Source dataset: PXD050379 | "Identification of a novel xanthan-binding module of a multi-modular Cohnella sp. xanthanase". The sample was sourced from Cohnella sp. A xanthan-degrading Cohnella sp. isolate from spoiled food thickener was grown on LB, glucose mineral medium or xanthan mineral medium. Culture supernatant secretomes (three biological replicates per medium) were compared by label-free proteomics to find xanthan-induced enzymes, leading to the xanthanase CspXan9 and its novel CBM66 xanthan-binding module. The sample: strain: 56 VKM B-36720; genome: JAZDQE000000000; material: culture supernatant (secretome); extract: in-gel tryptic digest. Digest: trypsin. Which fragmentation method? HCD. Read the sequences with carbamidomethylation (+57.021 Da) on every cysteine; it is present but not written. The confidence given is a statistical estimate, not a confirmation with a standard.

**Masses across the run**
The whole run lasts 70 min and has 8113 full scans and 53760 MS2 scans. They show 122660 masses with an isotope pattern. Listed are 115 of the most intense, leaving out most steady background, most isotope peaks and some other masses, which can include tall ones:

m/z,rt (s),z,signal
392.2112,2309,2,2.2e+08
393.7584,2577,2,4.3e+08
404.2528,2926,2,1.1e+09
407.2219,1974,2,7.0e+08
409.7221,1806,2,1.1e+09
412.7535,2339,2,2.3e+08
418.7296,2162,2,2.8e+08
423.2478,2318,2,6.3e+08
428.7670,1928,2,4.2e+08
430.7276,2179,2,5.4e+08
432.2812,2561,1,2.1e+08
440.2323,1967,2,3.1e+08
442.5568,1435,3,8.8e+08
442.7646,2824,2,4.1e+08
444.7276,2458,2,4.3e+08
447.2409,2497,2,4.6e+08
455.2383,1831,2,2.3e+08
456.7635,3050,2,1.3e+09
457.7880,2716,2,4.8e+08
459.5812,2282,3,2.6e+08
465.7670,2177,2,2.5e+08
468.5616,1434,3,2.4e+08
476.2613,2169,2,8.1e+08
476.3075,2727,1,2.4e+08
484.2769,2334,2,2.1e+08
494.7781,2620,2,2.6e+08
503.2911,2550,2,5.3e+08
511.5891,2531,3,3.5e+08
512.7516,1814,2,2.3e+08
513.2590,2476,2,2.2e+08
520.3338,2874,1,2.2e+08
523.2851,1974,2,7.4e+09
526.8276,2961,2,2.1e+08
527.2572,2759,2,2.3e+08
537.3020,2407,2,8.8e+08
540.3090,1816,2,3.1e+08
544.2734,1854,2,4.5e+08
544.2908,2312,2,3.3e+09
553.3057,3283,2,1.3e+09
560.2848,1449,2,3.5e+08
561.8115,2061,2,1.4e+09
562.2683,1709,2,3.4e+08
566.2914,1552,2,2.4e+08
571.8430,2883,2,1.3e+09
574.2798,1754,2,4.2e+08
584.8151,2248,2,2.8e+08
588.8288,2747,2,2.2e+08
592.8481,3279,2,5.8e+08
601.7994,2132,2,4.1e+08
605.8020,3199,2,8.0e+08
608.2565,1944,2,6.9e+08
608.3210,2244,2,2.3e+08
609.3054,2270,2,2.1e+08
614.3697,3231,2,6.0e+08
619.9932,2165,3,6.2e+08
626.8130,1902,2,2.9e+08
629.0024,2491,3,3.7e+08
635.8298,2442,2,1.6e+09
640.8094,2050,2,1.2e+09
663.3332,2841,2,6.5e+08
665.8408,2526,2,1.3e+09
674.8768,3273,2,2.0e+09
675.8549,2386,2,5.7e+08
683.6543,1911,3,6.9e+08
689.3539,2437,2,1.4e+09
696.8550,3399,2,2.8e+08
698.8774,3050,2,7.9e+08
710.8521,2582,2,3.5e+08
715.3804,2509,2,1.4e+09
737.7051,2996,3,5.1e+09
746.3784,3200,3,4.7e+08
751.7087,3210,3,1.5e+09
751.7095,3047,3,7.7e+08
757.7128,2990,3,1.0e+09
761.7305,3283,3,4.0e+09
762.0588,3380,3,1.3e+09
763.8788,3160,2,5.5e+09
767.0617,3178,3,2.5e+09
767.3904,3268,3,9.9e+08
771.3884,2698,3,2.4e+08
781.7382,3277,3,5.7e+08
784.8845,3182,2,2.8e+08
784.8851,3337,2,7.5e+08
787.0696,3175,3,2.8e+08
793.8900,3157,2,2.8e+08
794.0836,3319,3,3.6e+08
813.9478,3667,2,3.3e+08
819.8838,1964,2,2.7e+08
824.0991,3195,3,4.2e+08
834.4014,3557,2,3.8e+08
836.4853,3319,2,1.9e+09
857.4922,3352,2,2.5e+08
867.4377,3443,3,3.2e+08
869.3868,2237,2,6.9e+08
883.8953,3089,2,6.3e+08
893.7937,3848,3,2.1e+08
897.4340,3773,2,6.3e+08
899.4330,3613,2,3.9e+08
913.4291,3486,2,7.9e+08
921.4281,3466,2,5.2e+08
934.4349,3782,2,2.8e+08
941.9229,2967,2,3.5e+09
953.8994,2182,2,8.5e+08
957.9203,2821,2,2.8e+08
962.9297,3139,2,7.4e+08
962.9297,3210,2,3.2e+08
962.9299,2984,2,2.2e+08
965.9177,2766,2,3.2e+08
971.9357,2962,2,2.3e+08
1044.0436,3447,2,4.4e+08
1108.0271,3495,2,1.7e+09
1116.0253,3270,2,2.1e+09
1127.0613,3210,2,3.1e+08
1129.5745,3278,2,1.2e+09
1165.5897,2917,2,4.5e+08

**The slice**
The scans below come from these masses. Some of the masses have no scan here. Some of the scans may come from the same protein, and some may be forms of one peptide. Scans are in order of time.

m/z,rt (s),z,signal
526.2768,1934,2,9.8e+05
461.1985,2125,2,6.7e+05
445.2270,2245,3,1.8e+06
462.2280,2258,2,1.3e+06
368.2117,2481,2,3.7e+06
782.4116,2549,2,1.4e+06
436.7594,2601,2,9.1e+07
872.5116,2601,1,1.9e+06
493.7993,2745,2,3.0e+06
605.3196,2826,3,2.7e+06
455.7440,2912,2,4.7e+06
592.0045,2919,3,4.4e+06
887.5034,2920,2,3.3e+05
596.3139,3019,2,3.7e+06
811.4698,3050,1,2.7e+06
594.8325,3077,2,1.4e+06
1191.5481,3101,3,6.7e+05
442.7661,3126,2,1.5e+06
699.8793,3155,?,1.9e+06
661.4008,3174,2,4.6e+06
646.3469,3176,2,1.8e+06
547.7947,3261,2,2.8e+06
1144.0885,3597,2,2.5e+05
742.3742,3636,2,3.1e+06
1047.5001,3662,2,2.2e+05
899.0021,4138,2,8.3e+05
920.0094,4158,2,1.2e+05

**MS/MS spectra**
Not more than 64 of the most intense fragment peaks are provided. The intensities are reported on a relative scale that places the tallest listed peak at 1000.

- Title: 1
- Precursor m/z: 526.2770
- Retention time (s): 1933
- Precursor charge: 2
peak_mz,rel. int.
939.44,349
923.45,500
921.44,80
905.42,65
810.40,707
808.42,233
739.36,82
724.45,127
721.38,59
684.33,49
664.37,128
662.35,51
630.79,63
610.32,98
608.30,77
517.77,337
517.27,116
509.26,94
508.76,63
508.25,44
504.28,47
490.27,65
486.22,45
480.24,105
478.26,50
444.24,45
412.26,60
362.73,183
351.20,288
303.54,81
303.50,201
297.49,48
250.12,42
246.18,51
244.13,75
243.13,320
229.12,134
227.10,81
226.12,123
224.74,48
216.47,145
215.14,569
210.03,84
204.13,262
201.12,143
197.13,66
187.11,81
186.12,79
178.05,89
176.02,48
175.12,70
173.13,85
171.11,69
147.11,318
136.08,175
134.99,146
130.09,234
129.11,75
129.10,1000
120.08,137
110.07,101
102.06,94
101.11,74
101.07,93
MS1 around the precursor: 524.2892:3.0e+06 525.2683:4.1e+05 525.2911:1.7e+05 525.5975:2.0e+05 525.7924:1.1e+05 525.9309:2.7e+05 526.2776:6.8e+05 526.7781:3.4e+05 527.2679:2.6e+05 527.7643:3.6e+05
Proposed sequence: KDSLQEFGK (secure)
Peak assignments:
| m/z | ion |
|---|---|
| 101.07 | immonium Q |
| 101.11 | a1 |
| 102.06 | immonium E |
| 120.08 | immonium F |
| 129.10 | y1-18 |
| 130.09 | y1-17 |
| 147.11 | y1 |
| 186.12 | y2-18 |
| 187.11 | y2-17 |
| 204.13 | y2 |
| 226.12 | b2-18 |
| 227.10 | b2-17 |
| 244.13 | b2 |
| 351.20 | y3 |
| 444.24 | b4 |
| 480.24 | y4 |
| 517.27 | prec-18^2 |
| 517.77 | prec-17^2 |
| 608.30 | y5 |
| 684.33 | b6-17 |
| 721.38 | y6 |
| 808.42 | y7 |
| 905.42 | b8 |
| 923.45 | y8 |

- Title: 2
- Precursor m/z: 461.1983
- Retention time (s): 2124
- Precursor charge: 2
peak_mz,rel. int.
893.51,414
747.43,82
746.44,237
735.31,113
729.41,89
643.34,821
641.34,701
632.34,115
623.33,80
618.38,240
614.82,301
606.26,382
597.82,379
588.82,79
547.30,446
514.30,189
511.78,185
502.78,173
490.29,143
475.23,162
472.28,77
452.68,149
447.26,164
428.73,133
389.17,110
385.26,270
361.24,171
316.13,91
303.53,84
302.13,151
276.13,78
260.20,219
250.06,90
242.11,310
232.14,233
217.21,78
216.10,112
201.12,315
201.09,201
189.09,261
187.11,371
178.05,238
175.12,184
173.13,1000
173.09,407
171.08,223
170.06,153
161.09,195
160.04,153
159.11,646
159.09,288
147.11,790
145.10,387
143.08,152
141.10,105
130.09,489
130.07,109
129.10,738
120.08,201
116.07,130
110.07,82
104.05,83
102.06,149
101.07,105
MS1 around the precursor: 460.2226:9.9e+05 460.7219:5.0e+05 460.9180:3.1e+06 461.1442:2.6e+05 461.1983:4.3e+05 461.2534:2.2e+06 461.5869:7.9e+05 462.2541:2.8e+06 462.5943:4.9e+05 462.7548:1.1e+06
Proposed sequence: WEMGADGR (favoured)
Peak assignments:
| m/z | ion |
|---|---|
| 102.06 | immonium E |
| 104.05 | immonium M |
| 159.09 | immonium W |
| 175.12 | y1 |
| 232.14 | y2 |
| 316.13 | b2 |
| 452.68 | prec-17^2 |
| 475.23 | y5 |
| 606.26 | y6 |
| 735.31 | y7 |

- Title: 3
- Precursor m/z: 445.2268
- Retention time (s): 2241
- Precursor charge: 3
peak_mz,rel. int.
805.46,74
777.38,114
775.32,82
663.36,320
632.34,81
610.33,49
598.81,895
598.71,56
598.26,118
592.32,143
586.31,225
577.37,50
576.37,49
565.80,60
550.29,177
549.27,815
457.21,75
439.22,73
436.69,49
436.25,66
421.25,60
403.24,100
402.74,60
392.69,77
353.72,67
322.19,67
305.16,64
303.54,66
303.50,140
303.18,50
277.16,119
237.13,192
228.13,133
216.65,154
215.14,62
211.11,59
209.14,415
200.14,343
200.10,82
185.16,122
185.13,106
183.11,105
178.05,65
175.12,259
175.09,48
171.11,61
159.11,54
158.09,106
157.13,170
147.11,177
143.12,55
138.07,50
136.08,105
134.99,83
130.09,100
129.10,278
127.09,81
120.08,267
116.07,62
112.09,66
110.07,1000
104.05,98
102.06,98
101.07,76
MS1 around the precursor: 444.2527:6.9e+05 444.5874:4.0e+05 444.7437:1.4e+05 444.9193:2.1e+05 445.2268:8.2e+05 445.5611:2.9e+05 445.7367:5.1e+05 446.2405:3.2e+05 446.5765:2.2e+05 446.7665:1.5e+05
Proposed sequence: HVFREDEVFR (secure)
Peak assignments:
| m/z | ion |
|---|---|
| 102.06 | immonium E |
| 110.07 | immonium H |
| 112.09 | immonium R-17 |
| 120.08 | immonium F |
| 158.09 | y1-17 |
| 175.12 | y1 |
| 209.14 | a2 |
| 237.13 | b2 |
| 305.16 | y2-17 |
| 322.19 | y2 |
| 392.69 | b6^2 |
| 421.25 | y3 |
| 439.22 | prec-18^3 |
| 457.21 | b7^2 |
| 549.27 | y8^2 |
| 598.81 | y9^2 |

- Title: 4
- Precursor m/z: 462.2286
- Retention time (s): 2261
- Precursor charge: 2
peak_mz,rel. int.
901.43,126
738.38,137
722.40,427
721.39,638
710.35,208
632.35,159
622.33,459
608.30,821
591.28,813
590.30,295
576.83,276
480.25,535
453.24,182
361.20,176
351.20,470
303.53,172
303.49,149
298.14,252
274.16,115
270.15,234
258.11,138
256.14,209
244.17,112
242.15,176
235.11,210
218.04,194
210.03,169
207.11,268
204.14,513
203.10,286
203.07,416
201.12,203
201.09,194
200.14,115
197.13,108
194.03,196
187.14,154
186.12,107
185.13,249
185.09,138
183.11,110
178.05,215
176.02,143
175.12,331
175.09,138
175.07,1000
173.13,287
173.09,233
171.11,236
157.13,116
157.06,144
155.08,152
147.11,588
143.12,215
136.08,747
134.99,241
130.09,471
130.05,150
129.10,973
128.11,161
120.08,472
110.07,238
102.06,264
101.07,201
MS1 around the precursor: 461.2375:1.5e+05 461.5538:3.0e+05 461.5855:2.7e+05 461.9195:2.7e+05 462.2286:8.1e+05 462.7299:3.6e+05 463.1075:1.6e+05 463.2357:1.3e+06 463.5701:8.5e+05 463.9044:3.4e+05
Relative to scan 1, this peptide measures about 128.10 Da lighter. Recurring here: that scan's y1, y2, y3, y4, y5 and y6.
Proposed sequence: DSLQEFGK (secure)
Peak assignments:
| m/z | ion |
|---|---|
| 101.07 | immonium Q |
| 102.06 | immonium E |
| 120.08 | immonium F |
| 129.10 | y1-18 |
| 130.09 | y1-17 |
| 147.11 | y1 |
| 173.13 | int(SL-28) |
| 175.07 | a2 |
| 183.11 | int(SL-18) |
| 186.12 | y2-18 |
| 201.12 | int(SL) |
| 203.07 | b2 |
| 204.14 | y2 |
| 242.15 | int(LQ) |
| 258.11 | int(QE) |
| 298.14 | b3-18 |
| 351.20 | y3 |
| 361.20 | y6^2 |
| 480.25 | y4 |
| 590.30 | y5-18 |
| 591.28 | y5-17 |
| 608.30 | y5 |
| 721.39 | y6 |

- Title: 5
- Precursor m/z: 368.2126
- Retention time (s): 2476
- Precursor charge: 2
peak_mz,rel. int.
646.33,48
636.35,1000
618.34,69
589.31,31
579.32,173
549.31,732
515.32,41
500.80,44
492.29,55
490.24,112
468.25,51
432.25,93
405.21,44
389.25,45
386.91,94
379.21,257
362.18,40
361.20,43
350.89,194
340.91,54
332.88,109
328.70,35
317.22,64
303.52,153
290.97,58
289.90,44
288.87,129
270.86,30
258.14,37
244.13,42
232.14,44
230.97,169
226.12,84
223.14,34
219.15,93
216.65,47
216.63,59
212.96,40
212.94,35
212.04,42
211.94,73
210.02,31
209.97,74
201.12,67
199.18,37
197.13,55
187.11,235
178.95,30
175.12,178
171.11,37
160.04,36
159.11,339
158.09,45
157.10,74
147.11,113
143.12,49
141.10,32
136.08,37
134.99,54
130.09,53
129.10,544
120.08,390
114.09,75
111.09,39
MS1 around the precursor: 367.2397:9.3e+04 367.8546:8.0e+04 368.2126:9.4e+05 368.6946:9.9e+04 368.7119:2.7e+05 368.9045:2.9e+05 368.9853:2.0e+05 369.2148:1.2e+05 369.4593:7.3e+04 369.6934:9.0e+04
Proposed sequence: VSGLFGR (secure)
Peak assignments:
| m/z | ion |
|---|---|
| 120.08 | immonium F |
| 143.12 | int(GL-28) |
| 158.09 | y1-17 |
| 159.11 | a2 |
| 171.11 | int(GL) |
| 175.12 | y1 |
| 187.11 | b2 |
| 226.12 | b3-18 |
| 232.14 | y2 |
| 244.13 | b3 |
| 258.14 | int(SGL) |
| 362.18 | y3-17 |
| 379.21 | y3 |
| 405.21 | int(SGLF) |
| 492.29 | y4 |
| 549.31 | y5 |
| 618.34 | y6-18 |
| 636.35 | y6 |

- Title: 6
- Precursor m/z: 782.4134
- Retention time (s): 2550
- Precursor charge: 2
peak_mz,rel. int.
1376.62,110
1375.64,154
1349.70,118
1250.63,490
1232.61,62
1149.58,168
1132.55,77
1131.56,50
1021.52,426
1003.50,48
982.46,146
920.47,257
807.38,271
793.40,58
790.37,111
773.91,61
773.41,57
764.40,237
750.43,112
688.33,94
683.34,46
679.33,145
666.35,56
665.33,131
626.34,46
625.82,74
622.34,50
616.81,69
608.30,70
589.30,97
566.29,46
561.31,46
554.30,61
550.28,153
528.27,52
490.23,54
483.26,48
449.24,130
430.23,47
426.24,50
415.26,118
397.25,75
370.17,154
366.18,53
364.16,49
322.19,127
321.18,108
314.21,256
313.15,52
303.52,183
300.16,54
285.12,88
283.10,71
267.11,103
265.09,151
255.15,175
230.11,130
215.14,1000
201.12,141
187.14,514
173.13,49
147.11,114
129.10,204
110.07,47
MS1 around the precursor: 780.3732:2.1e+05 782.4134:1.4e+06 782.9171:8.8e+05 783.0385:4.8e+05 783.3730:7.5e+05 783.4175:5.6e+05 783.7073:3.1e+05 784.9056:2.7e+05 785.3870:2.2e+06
Proposed sequence: TLVTQTIQETGASSK (secure)
Peak assignments:
| m/z | ion |
|---|---|
| 129.10 | y1-18 |
| 147.11 | y1 |
| 173.13 | int(VT-28) |
| 187.14 | a2 |
| 201.12 | int(VT) |
| 215.14 | b2 |
| 230.11 | int(TQ) |
| 314.21 | b3 |
| 321.18 | y3 |
| 397.25 | b4-18 |
| 415.26 | b4 |
| 430.23 | int(VTQT) |
| 449.24 | y5 |
| 550.28 | y6 |
| 566.29 | y11-18^2 |
| 616.81 | y12-18^2 |
| 625.82 | y12^2 |
| 626.34 | b6-18 |
| 666.35 | y13-18^2 |
| 679.33 | y7 |
| 773.41 | prec-18^2 |
| 773.91 | prec-17^2 |
| 790.37 | y8-17 |
| 807.38 | y8 |
| 920.47 | y9 |
| 1003.50 | y10-18 |
| 1021.52 | y10 |
| 1131.56 | y11-18 |
| 1132.55 | y11-17 |
| 1149.58 | y11 |
| 1232.61 | y12-18 |
| 1250.63 | y12 |
| 1349.70 | y13 |

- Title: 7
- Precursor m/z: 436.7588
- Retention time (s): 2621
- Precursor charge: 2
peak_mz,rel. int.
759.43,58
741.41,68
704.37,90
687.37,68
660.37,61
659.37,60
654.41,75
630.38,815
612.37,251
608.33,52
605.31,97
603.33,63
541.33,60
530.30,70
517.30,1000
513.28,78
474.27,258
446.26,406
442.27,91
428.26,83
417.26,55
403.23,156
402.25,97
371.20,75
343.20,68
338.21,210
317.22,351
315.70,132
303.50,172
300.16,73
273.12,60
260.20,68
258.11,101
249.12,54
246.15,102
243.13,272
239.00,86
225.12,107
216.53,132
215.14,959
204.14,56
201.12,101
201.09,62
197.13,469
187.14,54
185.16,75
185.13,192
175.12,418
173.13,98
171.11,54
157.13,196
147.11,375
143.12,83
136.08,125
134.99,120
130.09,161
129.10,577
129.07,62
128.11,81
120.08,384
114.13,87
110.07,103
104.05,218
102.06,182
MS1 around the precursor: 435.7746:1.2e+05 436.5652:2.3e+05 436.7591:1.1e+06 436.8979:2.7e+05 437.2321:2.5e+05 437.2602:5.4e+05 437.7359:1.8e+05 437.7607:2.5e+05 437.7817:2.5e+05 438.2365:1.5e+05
Proposed sequence: LEIAEGLK (probable); alternatively LELAEGIK (outside chance)
I/L variants: identical fragment masses.
Peak assignments, assuming the first:
| m/z | ion |
|---|---|
| 102.06 | immonium E |
| 129.10 | y1-18 |
| 130.09 | y1-17 |
| 143.12 | int(GL-28) |
| 147.11 | y1 |
| 157.13 | int(IA-28) |
| 171.11 | int(GL) |
| 185.13 | int(IA) |
| 201.09 | int(AE) |
| 215.14 | a2 |
| 225.12 | b2-18 |
| 243.13 | b2 |
| 258.11 | int(AEG) |
| 260.20 | y2 |
| 300.16 | int(EGL) |
| 315.70 | y6^2 |
| 317.22 | y3 |
| 338.21 | b3-18 |
| 446.26 | y4 |
| 517.30 | y5 |
| 612.37 | y6-18 |
| 630.38 | y6 |
| 741.41 | y7-18 |
| 759.43 | y7 |

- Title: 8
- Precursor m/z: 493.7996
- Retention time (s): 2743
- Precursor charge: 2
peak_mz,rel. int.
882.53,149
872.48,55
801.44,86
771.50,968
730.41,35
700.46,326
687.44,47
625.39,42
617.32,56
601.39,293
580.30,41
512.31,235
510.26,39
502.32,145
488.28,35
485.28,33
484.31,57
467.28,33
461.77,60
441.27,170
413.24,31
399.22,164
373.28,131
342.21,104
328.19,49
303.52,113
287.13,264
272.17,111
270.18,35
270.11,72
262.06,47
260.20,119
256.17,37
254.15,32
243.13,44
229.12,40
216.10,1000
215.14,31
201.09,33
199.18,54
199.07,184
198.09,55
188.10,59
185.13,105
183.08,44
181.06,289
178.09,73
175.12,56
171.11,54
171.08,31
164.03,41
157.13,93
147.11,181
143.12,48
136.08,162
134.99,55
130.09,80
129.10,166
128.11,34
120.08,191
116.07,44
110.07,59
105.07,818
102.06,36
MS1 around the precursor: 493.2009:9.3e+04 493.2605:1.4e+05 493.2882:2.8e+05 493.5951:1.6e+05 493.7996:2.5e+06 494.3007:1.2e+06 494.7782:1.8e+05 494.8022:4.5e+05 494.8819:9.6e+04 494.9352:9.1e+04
Proposed sequence: SQAVVELIK (secure)
Peak assignments:
| m/z | ion |
|---|---|
| 102.06 | immonium E |
| 129.10 | y1-18 |
| 130.09 | y1-17 |
| 143.12 | int(AV-28) |
| 147.11 | y1 |
| 171.11 | int(AV) |
| 188.10 | a2 |
| 198.09 | b2-18 |
| 199.07 | b2-17 |
| 215.14 | int(EL-28) |
| 216.10 | b2 |
| 229.12 | int(VE) |
| 243.13 | int(EL) |
| 260.20 | y2 |
| 270.11 | b3-17 |
| 270.18 | int(AVV) |
| 287.13 | b3 |
| 328.19 | int(VVE) |
| 342.21 | int(VEL) |
| 373.28 | y3 |
| 399.22 | int(AVVE) |
| 441.27 | y8-18^2 |
| 484.31 | y4-18 |
| 485.28 | prec-17^2 |
| 502.32 | y4 |
| 601.39 | y5 |
| 700.46 | y6 |
| 771.50 | y7 |
| 882.53 | y8-17 |

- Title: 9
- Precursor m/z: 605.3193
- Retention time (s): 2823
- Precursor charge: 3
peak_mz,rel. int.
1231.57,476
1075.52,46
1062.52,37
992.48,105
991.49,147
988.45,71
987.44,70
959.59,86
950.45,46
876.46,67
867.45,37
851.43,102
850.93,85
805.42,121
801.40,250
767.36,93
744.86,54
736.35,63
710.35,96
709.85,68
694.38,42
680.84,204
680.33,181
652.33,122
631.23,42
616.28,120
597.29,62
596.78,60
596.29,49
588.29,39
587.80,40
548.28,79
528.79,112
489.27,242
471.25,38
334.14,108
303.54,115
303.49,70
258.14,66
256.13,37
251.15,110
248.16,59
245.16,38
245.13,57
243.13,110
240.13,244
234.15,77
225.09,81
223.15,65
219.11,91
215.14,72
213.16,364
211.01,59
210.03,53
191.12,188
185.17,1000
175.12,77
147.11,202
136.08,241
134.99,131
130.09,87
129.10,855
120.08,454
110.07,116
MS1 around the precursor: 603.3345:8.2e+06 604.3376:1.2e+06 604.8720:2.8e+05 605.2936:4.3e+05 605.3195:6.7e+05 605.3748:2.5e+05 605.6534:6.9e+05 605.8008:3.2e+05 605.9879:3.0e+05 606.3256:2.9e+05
Proposed sequence: LVIEKPFGYDYPSASK (secure)
Peak assignments:
| m/z | ion |
|---|---|
| 120.08 | immonium F |
| 129.10 | y1-18 |
| 130.09 | y1-17 |
| 136.08 | immonium Y |
| 147.11 | y1 |
| 185.17 | a2 |
| 213.16 | b2 |
| 215.14 | int(IE-28) |
| 234.15 | y2 |
| 240.13 | int(EK-18) |
| 243.13 | int(IE) |
| 245.13 | y5^2 |
| 256.13 | int(PSA) |
| 258.14 | int(EK) |
| 471.25 | y5-18 |
| 489.27 | y5 |
| 616.28 | y11^2 |
| 652.33 | y6 |
| 680.33 | y12^2 |
| 680.84 | y12^2 isotope |
| 744.86 | y13^2 |
| 767.36 | y7 |
| 801.40 | y14^2 |
| 850.93 | y15^2 |
| 851.43 | y15^2 isotope |
| 987.44 | y9 |
| 988.45 | y9 isotope |
| 1231.57 | y11 |

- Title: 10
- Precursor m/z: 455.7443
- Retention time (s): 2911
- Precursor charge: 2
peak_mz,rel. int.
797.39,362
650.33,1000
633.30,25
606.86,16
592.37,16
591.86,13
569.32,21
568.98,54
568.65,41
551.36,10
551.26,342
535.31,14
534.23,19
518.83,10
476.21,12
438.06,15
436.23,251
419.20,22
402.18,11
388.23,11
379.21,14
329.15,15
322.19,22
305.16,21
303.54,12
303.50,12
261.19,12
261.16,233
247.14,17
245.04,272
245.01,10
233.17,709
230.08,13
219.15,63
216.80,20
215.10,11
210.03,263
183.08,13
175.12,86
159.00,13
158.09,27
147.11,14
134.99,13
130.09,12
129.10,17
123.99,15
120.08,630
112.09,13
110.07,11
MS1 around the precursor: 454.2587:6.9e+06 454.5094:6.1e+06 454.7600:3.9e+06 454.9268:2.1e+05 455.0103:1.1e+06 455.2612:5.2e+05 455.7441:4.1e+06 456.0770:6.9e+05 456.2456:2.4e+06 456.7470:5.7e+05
Proposed sequence: LFVDNFR (secure)
Peak assignments:
| m/z | ion |
|---|---|
| 112.09 | immonium R-17 |
| 120.08 | immonium F |
| 158.09 | y1-17 |
| 175.12 | y1 |
| 215.10 | int(VD) |
| 219.15 | int(FV-28) |
| 230.08 | int(DN) |
| 233.17 | a2 |
| 247.14 | int(FV) |
| 261.16 | b2 |
| 305.16 | y2-17 |
| 322.19 | y2 |
| 329.15 | int(VDN) |
| 419.20 | y3-17 |
| 436.23 | y3 |
| 476.21 | int(FVDN) |
| 534.23 | y4-17 |
| 551.26 | y4 |
| 633.30 | y5-17 |
| 650.33 | y5 |
| 797.39 | y6 |

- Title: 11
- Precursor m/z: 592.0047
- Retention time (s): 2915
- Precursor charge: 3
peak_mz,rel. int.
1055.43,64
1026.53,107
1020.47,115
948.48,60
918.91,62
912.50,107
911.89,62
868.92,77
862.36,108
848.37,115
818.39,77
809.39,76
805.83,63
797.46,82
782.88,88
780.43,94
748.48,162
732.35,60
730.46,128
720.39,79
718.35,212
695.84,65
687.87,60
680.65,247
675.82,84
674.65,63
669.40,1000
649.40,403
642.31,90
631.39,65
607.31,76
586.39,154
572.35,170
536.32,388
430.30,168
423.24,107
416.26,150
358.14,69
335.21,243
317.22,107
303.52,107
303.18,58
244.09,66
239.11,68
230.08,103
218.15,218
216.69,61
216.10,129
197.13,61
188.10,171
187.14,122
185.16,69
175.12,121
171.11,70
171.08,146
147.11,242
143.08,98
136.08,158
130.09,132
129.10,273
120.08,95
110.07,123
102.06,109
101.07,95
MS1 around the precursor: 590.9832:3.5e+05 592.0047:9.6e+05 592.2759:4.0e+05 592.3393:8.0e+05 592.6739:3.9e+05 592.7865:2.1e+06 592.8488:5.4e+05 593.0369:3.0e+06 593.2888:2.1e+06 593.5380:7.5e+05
Proposed sequence: HTIAILVNDQPGVLQR (secure)
Peak assignments:
| m/z | ion |
|---|---|
| 101.07 | immonium Q |
| 110.07 | immonium H |
| 175.12 | y1 |
| 216.10 | int(DQ-28) |
| 230.08 | int(ND) |
| 239.11 | b2 |
| 244.09 | int(DQ) |
| 303.18 | y2 |
| 335.21 | y6^2 |
| 358.14 | int(NDQ) |
| 416.26 | y3 |
| 423.24 | b4 |
| 536.32 | b5 |
| 572.35 | y5 |
| 631.39 | b6-18 |
| 649.40 | b6 |
| 669.40 | y6 |
| 730.46 | b7-18 |
| 748.48 | b7 |
| 780.43 | y7-17 |
| 797.46 | y7 |
| 912.50 | y8 |
| 1026.53 | y9 |

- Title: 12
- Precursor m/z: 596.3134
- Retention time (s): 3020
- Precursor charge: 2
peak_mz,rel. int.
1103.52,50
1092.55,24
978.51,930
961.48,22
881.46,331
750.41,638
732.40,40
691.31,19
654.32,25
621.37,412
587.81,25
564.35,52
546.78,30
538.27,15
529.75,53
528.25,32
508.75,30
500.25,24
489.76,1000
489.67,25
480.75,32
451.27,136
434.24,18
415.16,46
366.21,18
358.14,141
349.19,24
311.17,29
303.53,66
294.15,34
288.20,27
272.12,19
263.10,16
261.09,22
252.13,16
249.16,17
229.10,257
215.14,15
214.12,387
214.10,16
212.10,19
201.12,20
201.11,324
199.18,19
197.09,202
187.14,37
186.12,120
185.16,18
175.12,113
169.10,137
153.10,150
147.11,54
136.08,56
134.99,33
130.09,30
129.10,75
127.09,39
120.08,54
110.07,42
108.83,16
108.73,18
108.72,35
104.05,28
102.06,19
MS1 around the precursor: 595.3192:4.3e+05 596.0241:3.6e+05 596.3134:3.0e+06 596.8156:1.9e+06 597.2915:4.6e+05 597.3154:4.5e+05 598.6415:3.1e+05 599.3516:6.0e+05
Proposed sequence: VNPMEGIYIR (secure)
Peak assignments:
| m/z | ion |
|---|---|
| 102.06 | immonium E |
| 104.05 | immonium M |
| 136.08 | immonium Y |
| 175.12 | y1 |
| 186.12 | a2 |
| 197.09 | b2-17 |
| 201.11 | int(PM-28) |
| 212.10 | int(NP) |
| 214.12 | b2 |
| 229.10 | int(PM) |
| 261.09 | int(ME) |
| 288.20 | y2 |
| 294.15 | b3-17 |
| 311.17 | b3 |
| 358.14 | int(PME) |
| 415.16 | int(PMEG) |
| 434.24 | y3-17 |
| 451.27 | y3 |
| 480.75 | y8-18^2 |
| 489.76 | y8^2 |
| 528.25 | int(PMEGI) |
| 538.27 | y9-17^2 |
| 546.78 | y9^2 |
| 564.35 | y4 |
| 621.37 | y5 |
| 691.31 | int(PMEGIY) |
| 732.40 | y6-18 |
| 750.41 | y6 |
| 881.46 | y7 |
| 961.48 | y8-17 |
| 978.51 | y8 |
| 1092.55 | y9 |

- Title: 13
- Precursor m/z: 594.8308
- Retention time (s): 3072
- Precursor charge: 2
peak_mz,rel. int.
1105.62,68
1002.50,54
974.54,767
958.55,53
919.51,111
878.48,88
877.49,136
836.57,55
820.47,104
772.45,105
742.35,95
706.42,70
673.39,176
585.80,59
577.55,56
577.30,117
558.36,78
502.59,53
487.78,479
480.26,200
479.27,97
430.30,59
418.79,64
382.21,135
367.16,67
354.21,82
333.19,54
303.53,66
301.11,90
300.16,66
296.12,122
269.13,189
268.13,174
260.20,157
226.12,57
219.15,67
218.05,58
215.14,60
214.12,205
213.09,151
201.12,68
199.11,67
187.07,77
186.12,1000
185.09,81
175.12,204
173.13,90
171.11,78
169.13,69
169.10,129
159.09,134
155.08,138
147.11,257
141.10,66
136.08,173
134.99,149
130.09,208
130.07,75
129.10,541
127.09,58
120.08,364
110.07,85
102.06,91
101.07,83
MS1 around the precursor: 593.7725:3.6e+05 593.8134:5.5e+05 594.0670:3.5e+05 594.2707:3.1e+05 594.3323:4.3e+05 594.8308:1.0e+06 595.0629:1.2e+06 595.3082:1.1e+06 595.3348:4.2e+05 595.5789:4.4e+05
Proposed sequence: NVPGNLLFASR picked at isotope +1 (secure)
Peak assignments:
| m/z | ion |
|---|---|
| 120.08 | immonium F |
| 175.12 | y1 |
| 186.12 | a2 |
| 214.12 | b2 |
| 269.13 | int(PGN) |
| 333.19 | y3 |
| 382.21 | int(PGNL) |
| 479.27 | y9-17^2 |
| 480.26 | y4 |
| 487.78 | y9^2 |
| 706.42 | y6 |
| 820.47 | y7 |
| 877.49 | y8 |
| 974.54 | y9 |

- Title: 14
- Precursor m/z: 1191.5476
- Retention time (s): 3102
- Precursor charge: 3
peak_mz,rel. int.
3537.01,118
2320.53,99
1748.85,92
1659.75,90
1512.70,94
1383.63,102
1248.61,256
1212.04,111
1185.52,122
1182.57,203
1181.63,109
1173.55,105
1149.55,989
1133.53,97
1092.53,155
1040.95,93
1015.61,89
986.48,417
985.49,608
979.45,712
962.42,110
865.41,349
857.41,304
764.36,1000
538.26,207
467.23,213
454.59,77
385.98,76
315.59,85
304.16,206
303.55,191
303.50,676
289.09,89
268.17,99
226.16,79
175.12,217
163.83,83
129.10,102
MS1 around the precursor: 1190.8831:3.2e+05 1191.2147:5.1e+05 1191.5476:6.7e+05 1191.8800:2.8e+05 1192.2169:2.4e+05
Proposed sequence: KPGNEMTVQPVAMEFCQSCQVGINTPEAYER picked at isotope +2 (favoured)
Peak assignments:
| m/z | ion |
|---|---|
| 175.12 | y1 |
| 226.16 | b2 |
| 268.17 | int(PVA) |
| 289.09 | int(CQ) |
| 304.16 | y2 |
| 467.23 | y3 |
| 538.26 | y4 |
| 764.36 | y6 |
| 857.41 | b8 |
| 865.41 | y7 |
| 962.42 | y8-17 |
| 979.45 | y8 |
| 985.49 | b9 |
| 1092.53 | y9 |
| 1149.55 | y10 |
| 1248.61 | y11 |
| 1512.70 | b14 |

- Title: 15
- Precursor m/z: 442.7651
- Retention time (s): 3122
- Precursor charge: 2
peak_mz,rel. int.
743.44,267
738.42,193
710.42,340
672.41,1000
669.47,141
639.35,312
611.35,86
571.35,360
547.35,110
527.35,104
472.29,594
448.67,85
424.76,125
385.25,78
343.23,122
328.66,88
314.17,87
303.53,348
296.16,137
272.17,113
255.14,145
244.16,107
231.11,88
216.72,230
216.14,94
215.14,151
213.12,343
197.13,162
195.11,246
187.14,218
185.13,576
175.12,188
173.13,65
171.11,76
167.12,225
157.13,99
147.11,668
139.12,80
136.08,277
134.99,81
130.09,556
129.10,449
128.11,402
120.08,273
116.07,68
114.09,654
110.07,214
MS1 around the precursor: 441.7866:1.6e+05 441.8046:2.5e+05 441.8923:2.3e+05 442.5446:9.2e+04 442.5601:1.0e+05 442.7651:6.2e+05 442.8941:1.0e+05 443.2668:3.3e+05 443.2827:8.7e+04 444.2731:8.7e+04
Proposed sequence: unidentified

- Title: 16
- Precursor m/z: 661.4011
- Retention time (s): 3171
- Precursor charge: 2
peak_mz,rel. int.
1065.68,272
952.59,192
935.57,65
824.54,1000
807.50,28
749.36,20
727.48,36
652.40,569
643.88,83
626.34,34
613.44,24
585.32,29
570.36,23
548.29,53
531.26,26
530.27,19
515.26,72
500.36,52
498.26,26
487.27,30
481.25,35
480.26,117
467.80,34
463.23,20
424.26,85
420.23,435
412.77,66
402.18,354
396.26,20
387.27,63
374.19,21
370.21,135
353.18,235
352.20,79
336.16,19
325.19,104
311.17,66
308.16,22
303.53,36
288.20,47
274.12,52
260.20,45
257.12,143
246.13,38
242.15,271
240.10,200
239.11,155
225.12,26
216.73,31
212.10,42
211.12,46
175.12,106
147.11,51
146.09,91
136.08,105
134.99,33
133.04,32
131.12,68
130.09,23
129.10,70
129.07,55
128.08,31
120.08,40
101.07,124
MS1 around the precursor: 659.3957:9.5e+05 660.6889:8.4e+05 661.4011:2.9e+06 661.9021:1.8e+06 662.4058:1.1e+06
Proposed sequence: QQLQPNLLVIR (secure)
Peak assignments:
| m/z | ion |
|---|---|
| 101.07 | a1 |
| 175.12 | y1 |
| 212.10 | int(PN) |
| 239.11 | b2-18 |
| 240.10 | b2-17 |
| 242.15 | int(QL) |
| 257.12 | b2 |
| 288.20 | y2 |
| 325.19 | int(PNL) |
| 352.20 | b3-18 |
| 353.18 | b3-17 |
| 370.21 | b3 |
| 387.27 | y3 |
| 412.77 | y7^2 |
| 480.26 | b4-18 |
| 498.26 | b4 |
| 500.36 | y4 |
| 613.44 | y5 |
| 652.40 | prec-18^2 |
| 727.48 | y6 |
| 824.54 | y7 |
| 935.57 | y8-17 |
| 952.59 | y8 |
| 1065.68 | y9 |

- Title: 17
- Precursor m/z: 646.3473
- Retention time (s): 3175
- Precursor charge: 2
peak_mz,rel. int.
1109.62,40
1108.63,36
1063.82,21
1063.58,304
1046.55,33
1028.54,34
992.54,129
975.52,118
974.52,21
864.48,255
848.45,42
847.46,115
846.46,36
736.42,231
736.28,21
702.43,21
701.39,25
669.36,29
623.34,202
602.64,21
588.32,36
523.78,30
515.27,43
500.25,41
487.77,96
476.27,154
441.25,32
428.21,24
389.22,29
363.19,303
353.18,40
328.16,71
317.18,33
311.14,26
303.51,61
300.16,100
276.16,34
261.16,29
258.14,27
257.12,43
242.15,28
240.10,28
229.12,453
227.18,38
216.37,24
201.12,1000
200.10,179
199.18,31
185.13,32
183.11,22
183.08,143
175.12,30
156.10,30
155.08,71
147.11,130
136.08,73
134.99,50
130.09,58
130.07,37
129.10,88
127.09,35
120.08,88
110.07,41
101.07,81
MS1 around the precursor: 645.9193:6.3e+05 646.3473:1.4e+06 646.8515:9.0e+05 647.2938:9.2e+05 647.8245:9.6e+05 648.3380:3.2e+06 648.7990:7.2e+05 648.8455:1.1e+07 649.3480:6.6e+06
Proposed sequence: DIAQQLFISEK (secure)
Peak assignments:
| m/z | ion |
|---|---|
| 101.07 | immonium Q |
| 120.08 | immonium F |
| 129.10 | y1-18 |
| 130.09 | y1-17 |
| 147.11 | y1 |
| 185.13 | int(IA) |
| 200.10 | int(AQ) |
| 201.12 | a2 |
| 229.12 | b2 |
| 242.15 | int(QL) |
| 257.12 | int(QQ) |
| 258.14 | y2-18 |
| 261.16 | int(LF) |
| 276.16 | y2 |
| 300.16 | b3 |
| 328.16 | int(AQQ) |
| 363.19 | y3 |
| 389.22 | int(QLF) |
| 428.21 | b4 |
| 441.25 | int(IAQQ) |
| 476.27 | y4 |
| 487.77 | y8-18^2 |
| 523.78 | y9-17^2 |
| 623.34 | y5 |
| 669.36 | b6 |
| 736.42 | y6 |
| 847.46 | y7-17 |
| 864.48 | y7 |
| 974.52 | y8-18 |
| 975.52 | y8-17 |
| 992.54 | y8 |
| 1046.55 | y9-17 |
| 1063.58 | y9 |

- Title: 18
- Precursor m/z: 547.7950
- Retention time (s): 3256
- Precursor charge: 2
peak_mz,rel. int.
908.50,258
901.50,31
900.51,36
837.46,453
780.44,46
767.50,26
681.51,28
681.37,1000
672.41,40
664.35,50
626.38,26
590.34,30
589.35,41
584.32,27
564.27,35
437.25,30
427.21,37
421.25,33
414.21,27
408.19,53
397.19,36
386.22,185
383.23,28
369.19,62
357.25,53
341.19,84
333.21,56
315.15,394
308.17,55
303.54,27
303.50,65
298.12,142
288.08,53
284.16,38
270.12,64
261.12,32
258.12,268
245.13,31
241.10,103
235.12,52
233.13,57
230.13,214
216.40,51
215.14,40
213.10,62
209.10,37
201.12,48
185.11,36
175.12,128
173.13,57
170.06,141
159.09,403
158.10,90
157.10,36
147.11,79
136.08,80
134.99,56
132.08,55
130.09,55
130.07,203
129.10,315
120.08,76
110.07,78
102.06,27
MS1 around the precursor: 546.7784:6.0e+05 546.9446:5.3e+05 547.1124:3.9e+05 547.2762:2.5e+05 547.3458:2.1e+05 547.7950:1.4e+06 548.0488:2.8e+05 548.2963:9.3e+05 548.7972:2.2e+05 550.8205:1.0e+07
Proposed sequence: WAGVPFYVR (secure)
Peak assignments:
| m/z | ion |
|---|---|
| 120.08 | immonium F |
| 129.10 | int(GV-28) |
| 136.08 | immonium Y |
| 157.10 | int(GV) |
| 159.09 | immonium W |
| 175.12 | y1 |
| 230.13 | a2 |
| 245.13 | int(PF) |
| 258.12 | b2 |
| 315.15 | b3 |
| 341.19 | y5^2 |
| 386.22 | a4 |
| 408.19 | int(PFY) |
| 414.21 | b4 |
| 437.25 | y3 |
| 584.32 | y4 |
| 664.35 | y5-17 |
| 681.37 | y5 |
| 780.44 | y6 |
| 837.46 | y7 |
| 908.50 | y8 |

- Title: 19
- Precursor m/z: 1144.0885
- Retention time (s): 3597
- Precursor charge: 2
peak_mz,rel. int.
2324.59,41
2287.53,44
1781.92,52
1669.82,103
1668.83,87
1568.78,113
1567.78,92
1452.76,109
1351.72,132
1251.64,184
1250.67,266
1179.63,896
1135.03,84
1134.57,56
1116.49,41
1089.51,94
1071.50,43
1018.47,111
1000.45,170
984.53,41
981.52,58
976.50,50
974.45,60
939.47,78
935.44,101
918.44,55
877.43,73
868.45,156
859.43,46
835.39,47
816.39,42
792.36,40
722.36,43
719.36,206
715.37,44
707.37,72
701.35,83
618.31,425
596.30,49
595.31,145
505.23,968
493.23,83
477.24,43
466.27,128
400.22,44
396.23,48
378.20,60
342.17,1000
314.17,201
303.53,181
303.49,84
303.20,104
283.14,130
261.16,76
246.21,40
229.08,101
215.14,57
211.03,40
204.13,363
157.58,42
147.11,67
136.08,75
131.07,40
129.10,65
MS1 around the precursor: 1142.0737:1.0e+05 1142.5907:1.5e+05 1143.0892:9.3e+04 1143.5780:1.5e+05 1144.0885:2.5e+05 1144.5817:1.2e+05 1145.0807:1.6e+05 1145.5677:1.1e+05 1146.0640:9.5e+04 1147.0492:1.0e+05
Proposed sequence: no confident match

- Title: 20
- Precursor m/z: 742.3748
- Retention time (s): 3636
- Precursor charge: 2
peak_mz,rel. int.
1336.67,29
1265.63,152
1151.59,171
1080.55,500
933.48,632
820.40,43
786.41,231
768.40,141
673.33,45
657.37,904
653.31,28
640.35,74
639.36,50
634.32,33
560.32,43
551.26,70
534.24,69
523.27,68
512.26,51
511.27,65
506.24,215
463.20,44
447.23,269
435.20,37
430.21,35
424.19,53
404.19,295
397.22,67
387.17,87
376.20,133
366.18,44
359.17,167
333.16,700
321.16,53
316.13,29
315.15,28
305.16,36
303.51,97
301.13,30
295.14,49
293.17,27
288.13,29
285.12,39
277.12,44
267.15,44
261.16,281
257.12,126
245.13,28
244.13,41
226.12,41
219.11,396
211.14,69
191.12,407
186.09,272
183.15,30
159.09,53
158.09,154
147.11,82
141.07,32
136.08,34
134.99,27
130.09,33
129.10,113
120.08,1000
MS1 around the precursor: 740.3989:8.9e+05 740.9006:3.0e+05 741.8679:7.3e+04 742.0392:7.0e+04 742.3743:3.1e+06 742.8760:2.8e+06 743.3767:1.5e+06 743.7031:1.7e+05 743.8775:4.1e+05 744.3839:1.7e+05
Proposed sequence: FANAFFEPLWNK (secure)
Peak assignments:
| m/z | ion |
|---|---|
| 120.08 | immonium F |
| 129.10 | y1-18 |
| 130.09 | y1-17 |
| 147.11 | y1 |
| 158.09 | int(AN-28) |
| 159.09 | immonium W |
| 183.15 | int(PL-28) |
| 186.09 | int(AN) |
| 191.12 | a2 |
| 211.14 | int(PL) |
| 219.11 | b2 |
| 244.13 | y2-17 |
| 257.12 | int(ANA) |
| 261.16 | y2 |
| 267.15 | int(FF-28) |
| 277.12 | int(FE) |
| 295.14 | int(FF) |
| 301.13 | int(WN) |
| 305.16 | a3 |
| 315.15 | b3-18 |
| 316.13 | b3-17 |
| 333.16 | b3 |
| 366.18 | int(AFF) |
| 376.20 | a4 |
| 387.17 | b4-17 |
| 397.22 | int(PLW) |
| 404.19 | b4 |
| 424.19 | int(FFE) |
| 430.21 | y3-17 |
| 447.23 | y3 |
| 511.27 | int(PLWN) |
| 523.27 | a5 |
| 534.24 | b5-17 |
| 551.26 | b5 |
| 560.32 | y4 |
| 640.35 | y5-17 |
| 657.37 | y5 |
| 768.40 | y6-18 |
| 786.41 | y6 |
| 933.48 | y7 |
| 1080.55 | y8 |
| 1151.59 | y9 |
| 1265.63 | y10 |
| 1336.67 | y11 |

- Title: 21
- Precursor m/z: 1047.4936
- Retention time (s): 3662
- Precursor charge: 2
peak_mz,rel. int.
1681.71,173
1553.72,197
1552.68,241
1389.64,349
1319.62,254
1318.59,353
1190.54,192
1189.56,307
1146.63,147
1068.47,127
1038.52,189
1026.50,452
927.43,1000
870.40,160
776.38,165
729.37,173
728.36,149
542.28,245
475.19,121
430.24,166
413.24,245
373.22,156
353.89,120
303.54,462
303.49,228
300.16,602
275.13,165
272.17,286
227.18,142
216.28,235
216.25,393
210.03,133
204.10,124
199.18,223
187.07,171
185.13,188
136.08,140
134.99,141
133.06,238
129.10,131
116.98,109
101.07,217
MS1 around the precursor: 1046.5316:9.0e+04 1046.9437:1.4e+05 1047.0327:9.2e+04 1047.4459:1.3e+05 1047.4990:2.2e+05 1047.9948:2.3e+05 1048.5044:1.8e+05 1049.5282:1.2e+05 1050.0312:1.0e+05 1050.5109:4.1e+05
Proposed sequence: DALLEYAEYVGNYYGTPR (secure)
Peak assignments:
| m/z | ion |
|---|---|
| 136.08 | immonium Y |
| 185.13 | int(AL) |
| 187.07 | b2 |
| 272.17 | y2 |
| 300.16 | b3 |
| 373.22 | y3 |
| 413.24 | b4 |
| 430.24 | y4 |
| 542.28 | b5 |
| 776.38 | b7 |
| 870.40 | y7 |
| 927.43 | y8 |
| 1026.50 | y9 |
| 1189.56 | y10 |
| 1318.59 | y11 |
| 1389.64 | y12 |
| 1552.68 | y13 |

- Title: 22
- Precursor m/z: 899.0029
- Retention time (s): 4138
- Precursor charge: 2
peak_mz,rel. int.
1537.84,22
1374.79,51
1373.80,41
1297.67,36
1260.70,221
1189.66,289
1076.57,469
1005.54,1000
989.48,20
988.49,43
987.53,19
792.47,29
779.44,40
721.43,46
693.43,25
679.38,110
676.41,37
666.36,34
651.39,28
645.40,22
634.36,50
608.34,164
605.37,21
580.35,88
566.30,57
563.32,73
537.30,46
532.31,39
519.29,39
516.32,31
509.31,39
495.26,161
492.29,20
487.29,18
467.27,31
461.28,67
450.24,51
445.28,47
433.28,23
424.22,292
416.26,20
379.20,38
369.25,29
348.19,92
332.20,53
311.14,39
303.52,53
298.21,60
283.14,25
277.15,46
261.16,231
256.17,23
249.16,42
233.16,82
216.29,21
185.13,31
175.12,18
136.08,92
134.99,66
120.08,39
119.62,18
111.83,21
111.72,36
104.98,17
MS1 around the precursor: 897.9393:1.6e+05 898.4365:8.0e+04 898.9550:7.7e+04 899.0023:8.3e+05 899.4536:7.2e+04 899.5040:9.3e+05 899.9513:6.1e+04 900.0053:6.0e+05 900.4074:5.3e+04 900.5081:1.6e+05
Proposed sequence: LFYLALAPELFGTVSR (secure)
Peak assignments:
| m/z | ion |
|---|---|
| 120.08 | immonium F |
| 136.08 | immonium Y |
| 175.12 | y1 |
| 185.13 | int(LA) |
| 233.16 | a2 |
| 249.16 | int(YL-28) |
| 256.17 | int(ALA) |
| 261.16 | b2 |
| 277.15 | int(YL) |
| 283.14 | int(FY-28) |
| 298.21 | int(LAL) |
| 311.14 | int(FY) |
| 348.19 | int(YLA) |
| 369.25 | int(LALA) |
| 424.22 | b3 |
| 461.28 | int(YLAL) |
| 495.26 | int(FYLA) |
| 519.29 | y5 |
| 580.35 | a5 |
| 608.34 | b5 |
| 666.36 | y6 |
| 693.43 | a6 |
| 721.43 | b6 |
| 779.44 | y7 |
| 792.47 | b7 |
| 987.53 | y9-18 |
| 1005.54 | y9 |
| 1076.57 | y10 |
| 1189.66 | y11 |
| 1260.70 | y12 |

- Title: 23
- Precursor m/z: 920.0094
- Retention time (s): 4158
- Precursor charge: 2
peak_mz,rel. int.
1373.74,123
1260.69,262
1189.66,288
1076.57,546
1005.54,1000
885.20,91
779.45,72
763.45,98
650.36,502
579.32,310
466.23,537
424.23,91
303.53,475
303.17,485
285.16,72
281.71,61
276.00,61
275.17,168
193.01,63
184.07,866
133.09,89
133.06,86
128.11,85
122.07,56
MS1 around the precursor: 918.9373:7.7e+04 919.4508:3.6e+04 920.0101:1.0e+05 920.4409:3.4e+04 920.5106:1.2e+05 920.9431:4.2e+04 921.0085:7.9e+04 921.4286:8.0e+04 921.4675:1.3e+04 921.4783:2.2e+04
Proposed sequence: (ac)-LFYLALAPELFGTVSR (uncertain)
Peak assignments:
| m/z | ion |
|---|---|
| 128.11 | a1 |
| 275.17 | a2 |
| 285.16 | b2-18 |
| 303.17 | b2 |
| 424.23 | int(FYL) |
| 466.23 | b3 |
| 579.32 | b4 |
| 650.36 | b5 |
| 763.45 | b6 |
| 779.45 | y7 |
| 1005.54 | y9 |
| 1076.57 | y10 |
| 1189.66 | y11 |
| 1260.69 | y12 |

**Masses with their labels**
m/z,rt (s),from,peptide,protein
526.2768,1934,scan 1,KDSLQEFGK,GatB/YqeY domain-containing protein (A0ABT6TIH0)
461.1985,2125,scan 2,WEMGADGR (uncertain),"Aldose 1-epimerase (A0ABT6TV22), if the peptide is right"
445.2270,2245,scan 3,HVFREDEVFR,zwf
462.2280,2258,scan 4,DSLQEFGK,GatB/YqeY domain-containing protein (A0ABT6TIH0)
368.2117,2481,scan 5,VSGLFGR,ilvN
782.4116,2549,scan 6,TLVTQTIQETGASSK,GatB/YqeY domain-containing protein (A0ABT6TIH0)
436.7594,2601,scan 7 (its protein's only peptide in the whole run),LEIAEGLK,murF (rests on one peptide)
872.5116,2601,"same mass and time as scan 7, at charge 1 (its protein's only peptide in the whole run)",LEIAEGLK,murF (rests on one peptide)
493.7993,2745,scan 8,SQAVVELIK,LuxR family transcriptional regulator of spore coat protein (A0A3D9JNH4)
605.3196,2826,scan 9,LVIEKPFGYDYPSASK,zwf
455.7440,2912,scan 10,LFVDNFR,zwf
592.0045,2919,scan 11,HTIAILVNDQPGVLQR,ilvN
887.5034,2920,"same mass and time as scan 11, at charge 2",HTIAILVNDQPGVLQR,ilvN
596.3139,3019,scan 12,VNPMEGIYIR,zwf
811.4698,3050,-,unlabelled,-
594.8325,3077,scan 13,NVPGNLLFASR picked at isotope +1,zwf
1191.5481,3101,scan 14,KPGNEMTVQPVAMEFCQSCQVGINTPEAYER picked at isotope +2 (uncertain),"zwf, if the peptide is right"
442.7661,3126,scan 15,unlabelled,-
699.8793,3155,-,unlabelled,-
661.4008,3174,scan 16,QQLQPNLLVIR,zwf
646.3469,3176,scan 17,DIAQQLFISEK,LuxR family transcriptional regulator of spore coat protein (A0A3D9JNH4)
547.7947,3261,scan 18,WAGVPFYVR,a variant or close relative of zwf
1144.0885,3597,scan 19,unlabelled,-
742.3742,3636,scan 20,FANAFFEPLWNK,zwf
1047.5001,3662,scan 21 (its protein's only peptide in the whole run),DALLEYAEYVGNYYGTPR,gmk (rests on one peptide)
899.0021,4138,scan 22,LFYLALAPELFGTVSR,zwf
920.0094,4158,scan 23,(ac)-LFYLALAPELFGTVSR (only a guess),"zwf, if the peptide is right"

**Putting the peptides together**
- Scans 1, 4 and 6: 3 peptides of GatB/YqeY domain-containing protein (KB449_16740, A0ABT6TIH0, Cohnella hashimotonis). These scans cover residues 61-69 and 101-115 of its 147 residues.
- Scans 3, 9, 10, 12, 13, 16, 18, 20 and 22: 9 peptides of Glucose-6-phosphate 1-dehydrogenase (zwf, A0ABT6TML4, Cohnella hashimotonis) or of its close relatives. Scans 14 and 23 may belong here too.
- Scans 5 and 11: 2 peptides of Acetolactate synthase small subunit (ilvN, A0ABT6TMW6, Cohnella hashimotonis). These scans cover residues 5-27 of its 162 residues.
- Scans 8 and 17: 2 peptides of LuxR family transcriptional regulator of spore coat protein (DFP98_115180, A0A3D9JNH4, Cohnella phaseoli). These scans cover residues 31-41 and 60-68 of its 74 residues.